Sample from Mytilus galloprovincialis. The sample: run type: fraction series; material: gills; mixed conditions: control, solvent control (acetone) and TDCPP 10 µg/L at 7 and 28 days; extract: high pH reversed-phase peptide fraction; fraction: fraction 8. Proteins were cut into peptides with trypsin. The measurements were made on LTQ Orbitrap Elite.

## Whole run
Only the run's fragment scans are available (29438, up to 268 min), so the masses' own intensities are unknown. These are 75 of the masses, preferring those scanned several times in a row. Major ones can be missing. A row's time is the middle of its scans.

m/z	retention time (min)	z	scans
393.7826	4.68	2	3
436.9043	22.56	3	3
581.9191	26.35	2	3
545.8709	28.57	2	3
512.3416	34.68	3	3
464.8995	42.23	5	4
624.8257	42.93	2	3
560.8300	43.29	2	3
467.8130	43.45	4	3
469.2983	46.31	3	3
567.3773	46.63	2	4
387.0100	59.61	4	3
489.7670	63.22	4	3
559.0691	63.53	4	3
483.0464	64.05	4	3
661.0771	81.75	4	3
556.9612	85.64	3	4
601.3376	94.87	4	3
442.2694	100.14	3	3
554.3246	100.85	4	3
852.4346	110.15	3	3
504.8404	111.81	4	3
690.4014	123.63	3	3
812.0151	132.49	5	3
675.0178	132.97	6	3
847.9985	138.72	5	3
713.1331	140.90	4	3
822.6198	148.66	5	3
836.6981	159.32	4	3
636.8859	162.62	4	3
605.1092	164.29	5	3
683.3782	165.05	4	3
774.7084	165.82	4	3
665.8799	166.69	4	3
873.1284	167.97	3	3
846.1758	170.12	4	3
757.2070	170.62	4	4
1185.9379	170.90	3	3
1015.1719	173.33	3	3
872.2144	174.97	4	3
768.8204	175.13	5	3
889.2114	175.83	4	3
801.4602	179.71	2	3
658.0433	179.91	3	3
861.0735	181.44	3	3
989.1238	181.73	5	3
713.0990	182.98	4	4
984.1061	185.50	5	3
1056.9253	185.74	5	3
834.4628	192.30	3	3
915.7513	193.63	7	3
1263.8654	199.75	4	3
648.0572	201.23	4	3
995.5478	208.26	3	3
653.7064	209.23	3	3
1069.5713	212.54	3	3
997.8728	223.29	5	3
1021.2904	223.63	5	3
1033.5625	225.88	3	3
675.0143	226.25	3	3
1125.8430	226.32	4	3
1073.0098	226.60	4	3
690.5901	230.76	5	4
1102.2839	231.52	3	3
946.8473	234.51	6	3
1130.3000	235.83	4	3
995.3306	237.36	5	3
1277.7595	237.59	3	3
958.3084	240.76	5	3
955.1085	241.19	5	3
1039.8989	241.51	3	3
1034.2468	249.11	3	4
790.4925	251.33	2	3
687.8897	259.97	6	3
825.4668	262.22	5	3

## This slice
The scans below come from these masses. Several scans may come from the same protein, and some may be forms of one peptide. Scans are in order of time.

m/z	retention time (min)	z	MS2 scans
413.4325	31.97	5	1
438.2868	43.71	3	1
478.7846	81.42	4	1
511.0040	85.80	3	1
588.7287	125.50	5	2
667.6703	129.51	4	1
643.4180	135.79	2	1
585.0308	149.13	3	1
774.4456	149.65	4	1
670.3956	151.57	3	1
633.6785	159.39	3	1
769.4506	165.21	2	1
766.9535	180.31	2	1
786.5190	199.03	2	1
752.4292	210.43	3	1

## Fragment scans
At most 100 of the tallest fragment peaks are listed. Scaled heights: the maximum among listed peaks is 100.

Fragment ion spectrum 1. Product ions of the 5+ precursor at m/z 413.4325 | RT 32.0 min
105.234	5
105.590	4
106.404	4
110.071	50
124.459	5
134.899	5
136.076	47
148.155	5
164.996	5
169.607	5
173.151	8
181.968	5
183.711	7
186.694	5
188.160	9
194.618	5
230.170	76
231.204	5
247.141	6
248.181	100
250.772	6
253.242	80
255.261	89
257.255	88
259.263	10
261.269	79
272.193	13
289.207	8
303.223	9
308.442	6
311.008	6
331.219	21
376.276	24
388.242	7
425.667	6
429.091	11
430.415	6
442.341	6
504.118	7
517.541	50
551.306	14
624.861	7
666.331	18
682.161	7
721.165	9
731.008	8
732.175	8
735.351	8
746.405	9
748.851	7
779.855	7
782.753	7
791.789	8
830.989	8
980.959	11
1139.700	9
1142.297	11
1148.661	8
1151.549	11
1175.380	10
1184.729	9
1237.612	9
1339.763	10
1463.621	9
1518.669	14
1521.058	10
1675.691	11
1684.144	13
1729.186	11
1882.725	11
Fragment annotation: -
Likeliest peptide: no peptide assigned

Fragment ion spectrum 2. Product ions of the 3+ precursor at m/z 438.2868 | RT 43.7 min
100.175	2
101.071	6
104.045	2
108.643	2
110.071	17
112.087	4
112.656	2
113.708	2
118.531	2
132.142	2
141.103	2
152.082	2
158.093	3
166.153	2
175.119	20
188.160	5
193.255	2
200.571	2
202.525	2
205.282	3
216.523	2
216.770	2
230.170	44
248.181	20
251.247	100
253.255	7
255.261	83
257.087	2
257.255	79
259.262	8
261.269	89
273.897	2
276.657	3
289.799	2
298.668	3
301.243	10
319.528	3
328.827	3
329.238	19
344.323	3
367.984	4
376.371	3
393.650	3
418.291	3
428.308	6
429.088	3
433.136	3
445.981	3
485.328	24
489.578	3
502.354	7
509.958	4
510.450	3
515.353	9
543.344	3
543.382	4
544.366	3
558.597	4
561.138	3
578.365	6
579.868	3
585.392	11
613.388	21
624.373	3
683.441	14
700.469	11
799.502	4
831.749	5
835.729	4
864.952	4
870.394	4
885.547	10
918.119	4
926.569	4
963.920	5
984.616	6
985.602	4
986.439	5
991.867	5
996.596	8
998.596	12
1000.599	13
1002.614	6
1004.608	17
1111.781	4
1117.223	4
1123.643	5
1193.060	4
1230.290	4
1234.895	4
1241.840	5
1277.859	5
Fragment annotation:
  175.12 y1+
  700.47 y4+
  885.55 y6+
  984.62 y7+
  329.24 b1+
  428.31 b2+
  485.33 b3+
  613.39 b4+
  158.09 y1-NH3+
  515.35 y2-NH3+
  683.44 y4-NH3+
  301.24 a1+
  585.39 a4+
  101.07 immonium Q
  112.09 immonium R-NH3
  230.17 intact tag
Likeliest peptide: [+229.1629]-VVGQPAK[+229.1629]R
Confidence: firm
Source protein: Tubulin-specific chaperone E (MGAL_10B081489, A0A8B6EV49)

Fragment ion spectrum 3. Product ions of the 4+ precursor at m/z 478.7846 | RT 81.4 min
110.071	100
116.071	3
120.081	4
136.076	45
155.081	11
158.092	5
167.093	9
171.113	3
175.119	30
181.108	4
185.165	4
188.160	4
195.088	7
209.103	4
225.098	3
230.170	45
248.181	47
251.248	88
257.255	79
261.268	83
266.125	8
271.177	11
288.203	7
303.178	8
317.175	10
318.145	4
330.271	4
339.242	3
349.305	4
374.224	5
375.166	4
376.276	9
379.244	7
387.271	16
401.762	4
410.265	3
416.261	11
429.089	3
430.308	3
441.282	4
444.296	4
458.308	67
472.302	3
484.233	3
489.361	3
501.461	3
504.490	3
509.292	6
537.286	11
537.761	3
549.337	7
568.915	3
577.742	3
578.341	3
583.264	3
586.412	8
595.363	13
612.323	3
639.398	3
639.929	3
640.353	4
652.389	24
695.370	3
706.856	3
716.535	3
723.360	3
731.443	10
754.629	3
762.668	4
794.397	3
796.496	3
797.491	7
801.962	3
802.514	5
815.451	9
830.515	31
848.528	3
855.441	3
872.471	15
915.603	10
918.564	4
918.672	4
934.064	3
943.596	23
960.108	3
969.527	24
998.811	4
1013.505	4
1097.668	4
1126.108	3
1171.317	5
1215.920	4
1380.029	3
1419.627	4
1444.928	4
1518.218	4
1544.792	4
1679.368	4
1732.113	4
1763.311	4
Fragment annotation:
  175.12 y1+
  288.20 y2+
  802.51 b3+
  401.76 b3++
  915.60 b4+
  458.31 b4++
  158.09 y1-NH3+
  271.18 y2-NH3+
  120.08 immonium F
  136.08 immonium Y
  230.17 intact tag
Likeliest peptide: [+229.1629]-K[+229.1629]NTLDYFQRLR
Confidence: tentative
Source protein: Uncharacterized protein (MGAL_10B050956, A0A8B6HBV9), if the peptide is right

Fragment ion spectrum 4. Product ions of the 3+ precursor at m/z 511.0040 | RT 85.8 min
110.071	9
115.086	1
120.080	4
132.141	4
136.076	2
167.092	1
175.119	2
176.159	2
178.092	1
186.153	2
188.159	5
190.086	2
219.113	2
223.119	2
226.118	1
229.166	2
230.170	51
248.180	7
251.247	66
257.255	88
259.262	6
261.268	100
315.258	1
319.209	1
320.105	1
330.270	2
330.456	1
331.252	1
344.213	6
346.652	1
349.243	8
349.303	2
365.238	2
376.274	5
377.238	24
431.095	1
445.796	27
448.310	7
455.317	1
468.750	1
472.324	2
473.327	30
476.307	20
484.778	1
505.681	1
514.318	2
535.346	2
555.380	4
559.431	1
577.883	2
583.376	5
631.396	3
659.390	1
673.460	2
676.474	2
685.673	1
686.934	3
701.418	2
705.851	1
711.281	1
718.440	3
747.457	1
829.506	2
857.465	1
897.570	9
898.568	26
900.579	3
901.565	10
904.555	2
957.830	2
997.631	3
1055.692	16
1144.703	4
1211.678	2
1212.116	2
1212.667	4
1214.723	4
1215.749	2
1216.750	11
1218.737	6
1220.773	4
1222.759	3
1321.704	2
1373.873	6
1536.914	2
Fragment annotation:
  376.27 y1+
  473.33 y2+
  1055.69 y5+
  577.88 y6++
  377.24 b1+
  476.31 b2+
  701.42 b4+
  455.32 y2-H2O+
  349.24 a1+
  448.31 a2+
  120.08 immonium F
  230.17 intact tag
Likeliest peptide: [+229.1629]-FVPQK[+229.1629]PK[+229.1629]
Confidence: good
Source protein: Uncharacterized protein (MGAL_10B084488, A0A8B6G2Q0)

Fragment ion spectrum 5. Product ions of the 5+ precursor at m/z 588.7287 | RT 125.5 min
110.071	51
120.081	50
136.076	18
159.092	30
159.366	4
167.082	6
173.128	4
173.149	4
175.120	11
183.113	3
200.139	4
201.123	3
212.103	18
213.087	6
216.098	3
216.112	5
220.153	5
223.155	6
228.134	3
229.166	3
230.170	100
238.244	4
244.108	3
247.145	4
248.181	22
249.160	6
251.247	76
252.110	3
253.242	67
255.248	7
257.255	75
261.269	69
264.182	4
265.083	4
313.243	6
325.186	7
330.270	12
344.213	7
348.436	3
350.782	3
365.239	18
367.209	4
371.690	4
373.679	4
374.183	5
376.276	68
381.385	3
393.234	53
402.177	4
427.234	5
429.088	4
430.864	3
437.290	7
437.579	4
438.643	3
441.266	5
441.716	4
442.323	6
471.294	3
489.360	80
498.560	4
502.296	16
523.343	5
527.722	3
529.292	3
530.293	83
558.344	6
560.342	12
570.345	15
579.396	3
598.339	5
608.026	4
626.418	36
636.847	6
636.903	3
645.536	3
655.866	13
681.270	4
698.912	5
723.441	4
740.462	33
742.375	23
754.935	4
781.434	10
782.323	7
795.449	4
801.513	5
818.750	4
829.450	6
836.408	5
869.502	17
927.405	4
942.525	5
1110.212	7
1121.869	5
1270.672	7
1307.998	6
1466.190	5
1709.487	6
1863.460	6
Fragment annotation:
  376.28 y1+
  489.36 y2+
  626.42 y3+
  740.46 y4+
  869.50 y5+
  1270.67 y9+
  393.23 b1+
  530.29 b2+
  742.38 b4+
  371.69 b4++
  655.87 b7++
  437.58 b7+++
  723.44 y4-NH3+
  365.24 a1+
  502.30 a2+
  173.13 int. VT-CO
  183.11 int. VT-H2O
  200.14 int. NI-CO
  201.12 int. VT
  212.10 int. PN
  213.09 int. PD
  216.10 int. TGG
  216.11 int. GW-CO
  228.13 int. NI
  244.11 int. GW
  247.15 int. FV
  252.11 int. NH
  325.19 int. PNI
  402.18 int. TGGW
  570.35 int. PDK[+229.1629]
  110.07 immonium H
  120.08 immonium F
  136.08 immonium Y
  159.09 immonium W
  230.17 intact tag
Likeliest peptide: [+229.1629]-YHPDK[+229.1629]PNIFVTGGWENHLK[+229.1629]
Confidence: firm
Source protein: Anaphase-promoting complex subunit 4-like WD40 domain-containing protein (MGAL_10B028271, A0A8B6BXY5)

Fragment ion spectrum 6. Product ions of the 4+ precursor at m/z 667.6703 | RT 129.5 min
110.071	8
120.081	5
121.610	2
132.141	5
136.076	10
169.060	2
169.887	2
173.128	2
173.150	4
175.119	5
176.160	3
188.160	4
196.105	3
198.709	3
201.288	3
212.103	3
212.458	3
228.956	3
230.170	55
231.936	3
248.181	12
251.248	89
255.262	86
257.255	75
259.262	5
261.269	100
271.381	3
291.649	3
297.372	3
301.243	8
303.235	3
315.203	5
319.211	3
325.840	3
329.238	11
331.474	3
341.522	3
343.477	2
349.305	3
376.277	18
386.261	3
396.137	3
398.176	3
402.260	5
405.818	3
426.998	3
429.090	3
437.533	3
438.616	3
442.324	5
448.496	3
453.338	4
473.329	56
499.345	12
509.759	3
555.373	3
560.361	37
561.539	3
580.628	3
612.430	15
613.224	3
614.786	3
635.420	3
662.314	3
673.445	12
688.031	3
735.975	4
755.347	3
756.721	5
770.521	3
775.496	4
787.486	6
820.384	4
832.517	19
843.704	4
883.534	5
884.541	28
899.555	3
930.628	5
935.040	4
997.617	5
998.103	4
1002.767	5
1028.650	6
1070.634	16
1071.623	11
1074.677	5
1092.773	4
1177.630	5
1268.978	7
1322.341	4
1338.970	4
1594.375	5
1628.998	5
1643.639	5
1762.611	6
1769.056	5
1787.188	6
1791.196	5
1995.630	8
Fragment annotation:
  376.28 y1+
  473.33 y2+
  560.36 y3+
  673.45 y4+
  787.49 y5+
  884.54 y6+
  997.62 y7+
  329.24 b1+
  442.32 b2+
  1028.65 b5+
  301.24 a1+
  230.17 intact tag
Likeliest peptide: [+229.1629]-VINK[+229.1629]DGIK[+229.1629]DLPNISPK[+229.1629]
Confidence: firm
Source protein: Proteasome subunit beta (MGAL_10B071292, A0A8B6CKU0)

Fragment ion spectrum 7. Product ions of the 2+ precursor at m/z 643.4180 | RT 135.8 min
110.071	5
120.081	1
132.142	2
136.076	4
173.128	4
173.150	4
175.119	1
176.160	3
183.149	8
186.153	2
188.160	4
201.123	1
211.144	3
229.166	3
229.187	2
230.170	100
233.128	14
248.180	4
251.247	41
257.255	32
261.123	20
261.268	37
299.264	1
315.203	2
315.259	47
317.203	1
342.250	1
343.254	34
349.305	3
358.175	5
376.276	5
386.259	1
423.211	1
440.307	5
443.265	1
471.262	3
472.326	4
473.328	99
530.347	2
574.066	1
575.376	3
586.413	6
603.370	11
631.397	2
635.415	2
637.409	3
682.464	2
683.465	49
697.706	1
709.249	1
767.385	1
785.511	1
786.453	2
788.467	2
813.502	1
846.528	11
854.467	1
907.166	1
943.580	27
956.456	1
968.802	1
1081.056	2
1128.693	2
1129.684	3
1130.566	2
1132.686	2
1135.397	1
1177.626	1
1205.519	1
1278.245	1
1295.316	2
Fragment annotation:
  376.28 y1+
  473.33 y2+
  586.41 y3+
  683.47 y4+
  846.53 y5+
  943.58 y6+
  343.25 b1+
  440.31 b2+
  603.37 b3+
  813.50 b5+
  315.26 a1+
  575.38 a3+
  785.51 a5+
  183.15 int. PL-CO
  211.14 int. PL
  233.13 int. PY-CO
  261.12 int. PY
  358.18 int. PYP
  471.26 int. PYPL
  136.08 immonium Y
  230.17 intact tag
Likeliest peptide: [+229.1629]-IPYPLPK[+229.1629]
Confidence: firm
Source protein: Aminopeptidase (MGAL_10B019629, A0A8B6D196)

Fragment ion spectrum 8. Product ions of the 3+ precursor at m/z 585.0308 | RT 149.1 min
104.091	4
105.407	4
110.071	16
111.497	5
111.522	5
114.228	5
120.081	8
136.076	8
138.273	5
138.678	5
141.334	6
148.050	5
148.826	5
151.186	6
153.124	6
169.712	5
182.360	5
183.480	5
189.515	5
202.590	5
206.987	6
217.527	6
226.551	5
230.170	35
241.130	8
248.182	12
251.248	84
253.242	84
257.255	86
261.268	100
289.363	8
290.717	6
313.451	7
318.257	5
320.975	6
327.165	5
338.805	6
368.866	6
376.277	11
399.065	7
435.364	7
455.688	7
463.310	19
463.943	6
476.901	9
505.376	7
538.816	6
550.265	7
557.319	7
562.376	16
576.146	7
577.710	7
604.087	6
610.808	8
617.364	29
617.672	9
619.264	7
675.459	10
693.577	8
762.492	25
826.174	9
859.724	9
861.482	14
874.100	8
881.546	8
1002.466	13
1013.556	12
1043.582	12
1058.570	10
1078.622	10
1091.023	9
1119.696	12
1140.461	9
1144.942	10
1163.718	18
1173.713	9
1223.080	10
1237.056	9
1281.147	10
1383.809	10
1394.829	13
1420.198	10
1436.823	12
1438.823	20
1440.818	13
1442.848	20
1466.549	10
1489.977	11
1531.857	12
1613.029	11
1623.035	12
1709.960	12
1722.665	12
Fragment annotation:
  376.28 y1+
  463.31 y2+
  562.38 y3+
  675.46 y4+
  762.49 y5+
  1119.70 y8+
  1078.62 b7+
  617.36 b3-NH3+
  861.48 b5-NH3+
  120.08 immonium F
  230.17 intact tag
Likeliest peptide: [+229.1629]-FTRPFLSLVSK[+229.1629]
Confidence: good
Source protein: 26S proteasome regulatory subunit N6 (MGAL_10B067305, A0A8B6CCJ8)

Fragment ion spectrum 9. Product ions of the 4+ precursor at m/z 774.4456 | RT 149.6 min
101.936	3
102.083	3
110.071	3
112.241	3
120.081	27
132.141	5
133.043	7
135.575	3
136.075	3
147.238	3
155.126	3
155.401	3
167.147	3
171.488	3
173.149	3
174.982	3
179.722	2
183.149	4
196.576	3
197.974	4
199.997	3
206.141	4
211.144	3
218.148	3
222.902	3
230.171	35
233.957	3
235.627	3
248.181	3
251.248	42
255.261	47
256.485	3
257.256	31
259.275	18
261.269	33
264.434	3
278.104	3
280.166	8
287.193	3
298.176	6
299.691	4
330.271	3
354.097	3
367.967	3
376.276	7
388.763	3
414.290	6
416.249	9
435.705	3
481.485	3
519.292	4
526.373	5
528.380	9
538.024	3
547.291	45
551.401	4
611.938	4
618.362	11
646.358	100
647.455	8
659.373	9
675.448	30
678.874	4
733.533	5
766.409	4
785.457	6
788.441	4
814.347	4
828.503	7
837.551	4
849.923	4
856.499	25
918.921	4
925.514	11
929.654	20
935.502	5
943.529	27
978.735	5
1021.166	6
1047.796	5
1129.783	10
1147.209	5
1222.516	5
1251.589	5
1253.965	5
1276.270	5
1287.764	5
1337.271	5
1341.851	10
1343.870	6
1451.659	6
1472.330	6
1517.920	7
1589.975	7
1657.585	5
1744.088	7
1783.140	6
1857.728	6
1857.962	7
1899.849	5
Fragment annotation:
  376.28 y1+
  733.53 y2+
  929.65 y4+
  1744.09 y10+
  416.25 b1+
  547.29 b2+
  646.36 b3+
  856.50 b5+
  943.53 b6+
  925.51 b6-H2O+
  519.29 a2+
  618.36 a3+
  828.50 a5+
  280.17 int. PLS-H2O
  298.18 int. PLS
  120.08 immonium F
  133.04 immonium C(cam)
  230.17 intact tag
Likeliest peptide: [+229.1629]-WMVPLSFC[+57.0215]TASSPDK[+229.1629]PVK[+229.1629]K[+229.1629]
Confidence: firm
Source protein: Aminopeptidase (MGAL_10B019629, A0A8B6D196)

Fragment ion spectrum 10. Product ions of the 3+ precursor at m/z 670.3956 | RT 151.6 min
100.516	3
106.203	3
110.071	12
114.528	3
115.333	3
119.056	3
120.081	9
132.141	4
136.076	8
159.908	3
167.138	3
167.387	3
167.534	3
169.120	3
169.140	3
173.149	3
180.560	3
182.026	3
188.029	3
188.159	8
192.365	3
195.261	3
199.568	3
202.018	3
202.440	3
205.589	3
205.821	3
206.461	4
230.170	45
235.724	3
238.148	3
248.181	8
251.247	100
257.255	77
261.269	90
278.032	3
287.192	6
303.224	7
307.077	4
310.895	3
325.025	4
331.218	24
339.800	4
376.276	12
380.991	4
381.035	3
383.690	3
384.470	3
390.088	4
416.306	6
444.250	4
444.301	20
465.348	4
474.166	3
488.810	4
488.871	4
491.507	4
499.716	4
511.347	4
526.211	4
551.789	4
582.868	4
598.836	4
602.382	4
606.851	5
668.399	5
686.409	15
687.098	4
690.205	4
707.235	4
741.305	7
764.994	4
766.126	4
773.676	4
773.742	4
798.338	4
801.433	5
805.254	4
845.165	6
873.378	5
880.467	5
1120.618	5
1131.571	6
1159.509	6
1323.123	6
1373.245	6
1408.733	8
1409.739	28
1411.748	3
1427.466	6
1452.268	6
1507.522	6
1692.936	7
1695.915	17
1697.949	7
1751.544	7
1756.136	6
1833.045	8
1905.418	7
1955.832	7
Fragment annotation:
  376.28 y1+
  686.41 y3+
  801.43 y4+
  331.22 b1+
  444.30 b2+
  668.40 y3-H2O+
  303.22 a1+
  416.31 a2+
  120.08 immonium F
  136.08 immonium Y
  230.17 intact tag
Likeliest peptide: [+229.1629]-TLPFYK[+229.1629]DYFK[+229.1629]
Confidence: good
Source protein: Aminopeptidase (MGAL_10B019629, A0A8B6D196)

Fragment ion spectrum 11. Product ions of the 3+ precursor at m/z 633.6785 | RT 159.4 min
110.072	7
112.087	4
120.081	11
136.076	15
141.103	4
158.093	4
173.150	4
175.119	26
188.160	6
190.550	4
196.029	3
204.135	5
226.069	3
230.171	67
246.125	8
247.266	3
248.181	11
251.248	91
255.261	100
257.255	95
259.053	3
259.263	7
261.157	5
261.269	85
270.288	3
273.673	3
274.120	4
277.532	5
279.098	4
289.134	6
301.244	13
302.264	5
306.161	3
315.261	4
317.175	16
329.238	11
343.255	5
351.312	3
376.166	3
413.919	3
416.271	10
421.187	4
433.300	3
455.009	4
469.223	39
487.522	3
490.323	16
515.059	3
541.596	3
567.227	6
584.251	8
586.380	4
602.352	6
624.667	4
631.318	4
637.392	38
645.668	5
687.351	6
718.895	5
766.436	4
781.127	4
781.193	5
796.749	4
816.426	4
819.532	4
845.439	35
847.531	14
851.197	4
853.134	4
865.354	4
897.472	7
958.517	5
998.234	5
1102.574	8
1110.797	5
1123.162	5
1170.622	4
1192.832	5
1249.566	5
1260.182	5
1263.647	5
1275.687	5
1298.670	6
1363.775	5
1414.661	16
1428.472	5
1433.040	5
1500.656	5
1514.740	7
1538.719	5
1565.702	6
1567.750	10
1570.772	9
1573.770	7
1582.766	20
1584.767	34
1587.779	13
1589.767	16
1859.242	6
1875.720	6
Fragment annotation:
  175.12 y1+
  306.16 y2+
  469.22 y3+
  584.25 y4+
  1570.77 y10+
  329.24 b1+
  416.27 b2+
  602.35 b3+
  845.44 b5+
  958.52 b6+
  158.09 y1-NH3+
  289.13 y2-NH3+
  567.23 y4-NH3+
  301.24 a1+
  112.09 immonium R-NH3
  136.08 immonium Y
  230.17 intact tag
Likeliest peptide: [+229.1629]-VSWQDLK[+229.1629]DYMR
Confidence: firm
Source protein: Splicing factor, arginine/serine-rich 4/5/6 (MGAL_10B087037, A0A8B6FSC3)

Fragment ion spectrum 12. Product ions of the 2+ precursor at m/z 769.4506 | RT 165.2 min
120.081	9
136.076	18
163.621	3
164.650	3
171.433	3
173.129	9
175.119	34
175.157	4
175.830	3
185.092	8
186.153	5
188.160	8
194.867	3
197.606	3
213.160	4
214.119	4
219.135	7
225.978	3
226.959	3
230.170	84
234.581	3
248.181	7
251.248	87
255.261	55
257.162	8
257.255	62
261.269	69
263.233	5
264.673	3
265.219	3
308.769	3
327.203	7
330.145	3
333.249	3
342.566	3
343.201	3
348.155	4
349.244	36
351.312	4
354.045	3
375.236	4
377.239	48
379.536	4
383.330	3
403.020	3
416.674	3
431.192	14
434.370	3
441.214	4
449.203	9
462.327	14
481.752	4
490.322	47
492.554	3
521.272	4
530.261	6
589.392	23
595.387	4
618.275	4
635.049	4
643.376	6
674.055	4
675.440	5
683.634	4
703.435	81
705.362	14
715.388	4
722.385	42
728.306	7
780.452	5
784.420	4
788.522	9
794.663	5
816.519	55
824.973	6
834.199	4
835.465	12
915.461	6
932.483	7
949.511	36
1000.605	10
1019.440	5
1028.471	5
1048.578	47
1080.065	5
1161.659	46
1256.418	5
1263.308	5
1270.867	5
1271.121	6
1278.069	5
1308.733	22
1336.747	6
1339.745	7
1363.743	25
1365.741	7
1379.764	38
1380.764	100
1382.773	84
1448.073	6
Fragment annotation:
  175.12 y1+
  375.24 y3+
  722.39 y6+
  835.47 y7+
  949.51 y8+
  1048.58 y9+
  1161.66 y10+
  377.24 b1+
  490.32 b2+
  589.39 b3+
  703.44 b4+
  816.52 b5+
  1000.61 b7+
  257.16 y2-NH3+
  521.27 y4-NH3+
  705.36 y6-NH3+
  932.48 y8-NH3+
  349.24 a1+
  462.33 a2+
  675.44 a4+
  788.52 a5+
  327.20 int. IVN
  330.15 int. PSY-H2O
  348.16 int. PSY
  449.20 int. PSYT
  120.08 immonium F
  136.08 immonium Y
  230.17 intact tag
Likeliest peptide: [+229.1629]-FIVNLPSYTVR
Confidence: firm
Source protein: Proteasome subunit beta (MGAL_10B071292, A0A8B6CKU0)

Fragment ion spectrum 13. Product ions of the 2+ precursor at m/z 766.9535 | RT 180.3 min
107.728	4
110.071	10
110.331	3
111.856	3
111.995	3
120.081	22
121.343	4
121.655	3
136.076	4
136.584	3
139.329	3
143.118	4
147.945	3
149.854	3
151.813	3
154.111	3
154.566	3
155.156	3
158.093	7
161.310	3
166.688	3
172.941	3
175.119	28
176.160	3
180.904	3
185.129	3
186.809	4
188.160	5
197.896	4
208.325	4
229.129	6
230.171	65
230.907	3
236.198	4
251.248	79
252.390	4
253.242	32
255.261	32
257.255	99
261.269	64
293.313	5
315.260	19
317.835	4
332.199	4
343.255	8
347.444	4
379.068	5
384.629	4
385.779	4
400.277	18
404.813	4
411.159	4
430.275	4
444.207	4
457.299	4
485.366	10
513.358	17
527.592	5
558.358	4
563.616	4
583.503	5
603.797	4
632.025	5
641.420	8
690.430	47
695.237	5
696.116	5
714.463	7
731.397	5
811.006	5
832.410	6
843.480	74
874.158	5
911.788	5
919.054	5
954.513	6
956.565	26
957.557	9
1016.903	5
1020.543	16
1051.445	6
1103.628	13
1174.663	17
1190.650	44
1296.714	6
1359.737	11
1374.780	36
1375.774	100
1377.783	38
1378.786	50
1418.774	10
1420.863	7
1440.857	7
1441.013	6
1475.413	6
Fragment annotation:
  175.12 y1+
  430.28 y4+
  690.43 y6+
  1020.54 y9+
  1190.65 y11+
  343.26 b1+
  400.28 b2+
  513.36 b3+
  641.42 b4+
  843.48 b6+
  956.57 b7+
  1103.63 b8+
  1174.66 b9+
  158.09 y1-NH3+
  229.13 y2-NH3+
  315.26 a1+
  485.37 a3+
  332.20 int. LFA
  444.21 int. IQSD
  120.08 immonium F
  230.17 intact tag
Likeliest peptide: [+229.1629]-LGIQSDLFALAR
Confidence: firm
Source protein: Aminopeptidase (MGAL_10B019629, A0A8B6D196)

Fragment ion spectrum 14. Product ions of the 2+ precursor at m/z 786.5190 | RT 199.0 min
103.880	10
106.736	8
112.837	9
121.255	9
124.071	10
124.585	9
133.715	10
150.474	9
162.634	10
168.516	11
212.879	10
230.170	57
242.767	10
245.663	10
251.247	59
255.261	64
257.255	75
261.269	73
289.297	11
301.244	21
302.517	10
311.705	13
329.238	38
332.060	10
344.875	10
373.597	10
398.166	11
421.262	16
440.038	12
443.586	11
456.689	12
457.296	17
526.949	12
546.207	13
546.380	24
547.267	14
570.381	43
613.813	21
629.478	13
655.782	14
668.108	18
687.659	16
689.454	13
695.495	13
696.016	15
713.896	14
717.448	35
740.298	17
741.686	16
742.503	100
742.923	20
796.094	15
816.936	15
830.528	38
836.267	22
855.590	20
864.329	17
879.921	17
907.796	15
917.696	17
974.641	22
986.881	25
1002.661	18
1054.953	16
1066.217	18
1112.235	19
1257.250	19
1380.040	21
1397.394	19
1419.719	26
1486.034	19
Fragment annotation:
  546.38 y3+
  742.50 y5+
  855.59 y6+
  1002.66 y7+
  329.24 b1+
  457.30 b2+
  570.38 b3+
  717.45 b4+
  830.53 b5+
  301.24 a1+
  689.45 a4+
  230.17 intact tag
Likeliest peptide: [+229.1629]-VQLFLPVLGK[+229.1629]
Confidence: firm
Source protein: VWFD domain-containing protein (MGAL_10B075027, A0A8B6DL53)

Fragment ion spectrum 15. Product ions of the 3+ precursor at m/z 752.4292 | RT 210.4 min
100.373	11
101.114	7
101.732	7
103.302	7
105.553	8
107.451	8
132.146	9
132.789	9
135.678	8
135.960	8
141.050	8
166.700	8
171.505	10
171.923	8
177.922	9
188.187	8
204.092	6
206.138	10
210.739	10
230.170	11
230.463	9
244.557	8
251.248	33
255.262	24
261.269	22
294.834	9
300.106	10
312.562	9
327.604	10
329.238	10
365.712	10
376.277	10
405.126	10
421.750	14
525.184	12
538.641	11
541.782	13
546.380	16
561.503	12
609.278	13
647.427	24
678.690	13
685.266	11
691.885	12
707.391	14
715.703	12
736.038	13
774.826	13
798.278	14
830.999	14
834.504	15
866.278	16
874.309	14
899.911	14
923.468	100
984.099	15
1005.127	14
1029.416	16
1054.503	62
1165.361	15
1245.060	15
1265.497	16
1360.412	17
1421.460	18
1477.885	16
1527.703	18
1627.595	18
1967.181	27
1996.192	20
Fragment annotation:
  376.28 y1+
  546.38 y3+
  647.43 y4+
  329.24 b1+
  707.39 b4+
  923.47 b6+
  1054.50 b7+
  230.17 intact tag
Likeliest peptide: [+229.1629]-VQYSSEMLQSLITGIK[+229.1629]
Confidence: good
Source protein: Aminopeptidase (MGAL_10B019629, A0A8B6D196)

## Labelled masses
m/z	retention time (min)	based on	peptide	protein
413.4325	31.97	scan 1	unknown	-
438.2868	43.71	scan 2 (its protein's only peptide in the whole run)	[+229.1629]-VVGQPAK[+229.1629]R	Tubulin-specific chaperone E (A0A8B6EV49) (rests on one peptide)
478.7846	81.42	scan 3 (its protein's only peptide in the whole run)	[+229.1629]-K[+229.1629]NTLDYFQRLR (only a guess)	Uncharacterized protein (A0A8B6HBV9), if the peptide is right (rests on one peptide)
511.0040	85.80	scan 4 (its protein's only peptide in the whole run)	[+229.1629]-FVPQK[+229.1629]PK[+229.1629]	Uncharacterized protein (A0A8B6G2Q0) (rests on one peptide)
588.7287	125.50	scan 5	[+229.1629]-YHPDK[+229.1629]PNIFVTGGWENHLK[+229.1629]	Anaphase-promoting complex subunit 4-like WD40 domain-containing protein (A0A8B6BXY5)
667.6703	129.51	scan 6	[+229.1629]-VINK[+229.1629]DGIK[+229.1629]DLPNISPK[+229.1629]	Proteasome subunit beta (A0A8B6CKU0)
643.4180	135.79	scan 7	[+229.1629]-IPYPLPK[+229.1629]	Aminopeptidase (A0A8B6D196)
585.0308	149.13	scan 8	[+229.1629]-FTRPFLSLVSK[+229.1629]	26S proteasome regulatory subunit N6 (A0A8B6CCJ8)
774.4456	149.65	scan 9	[+229.1629]-WMVPLSFC[+57.0215]TASSPDK[+229.1629]PVK[+229.1629]K[+229.1629]	Aminopeptidase (A0A8B6D196)
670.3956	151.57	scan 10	[+229.1629]-TLPFYK[+229.1629]DYFK[+229.1629]	Aminopeptidase (A0A8B6D196)
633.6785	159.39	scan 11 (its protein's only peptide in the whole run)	[+229.1629]-VSWQDLK[+229.1629]DYMR	Splicing factor, arginine/serine-rich 4/5/6 (A0A8B6FSC3) (rests on one peptide)
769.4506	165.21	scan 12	[+229.1629]-FIVNLPSYTVR	Proteasome subunit beta (A0A8B6CKU0)
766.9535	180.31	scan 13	[+229.1629]-LGIQSDLFALAR	Aminopeptidase (A0A8B6D196)
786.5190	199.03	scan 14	[+229.1629]-VQLFLPVLGK[+229.1629]	VWFD domain-containing protein (A0A8B6DL53)
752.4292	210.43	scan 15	[+229.1629]-VQYSSEMLQSLITGIK[+229.1629]	Aminopeptidase (A0A8B6D196)

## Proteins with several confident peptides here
- Scans 6 and 12: 2 peptides of Proteasome subunit beta (MGAL_10B071292, A0A8B6CKU0). These scans cover residues 181-207 of its 211 residues.
- Scans 7, 9, 10, 13 and 15: 5 peptides of Aminopeptidase (MGAL_10B019629, A0A8B6D196). These scans cover residues 315-331, 567-585, 618-633 and 643-654 of its 939 residues.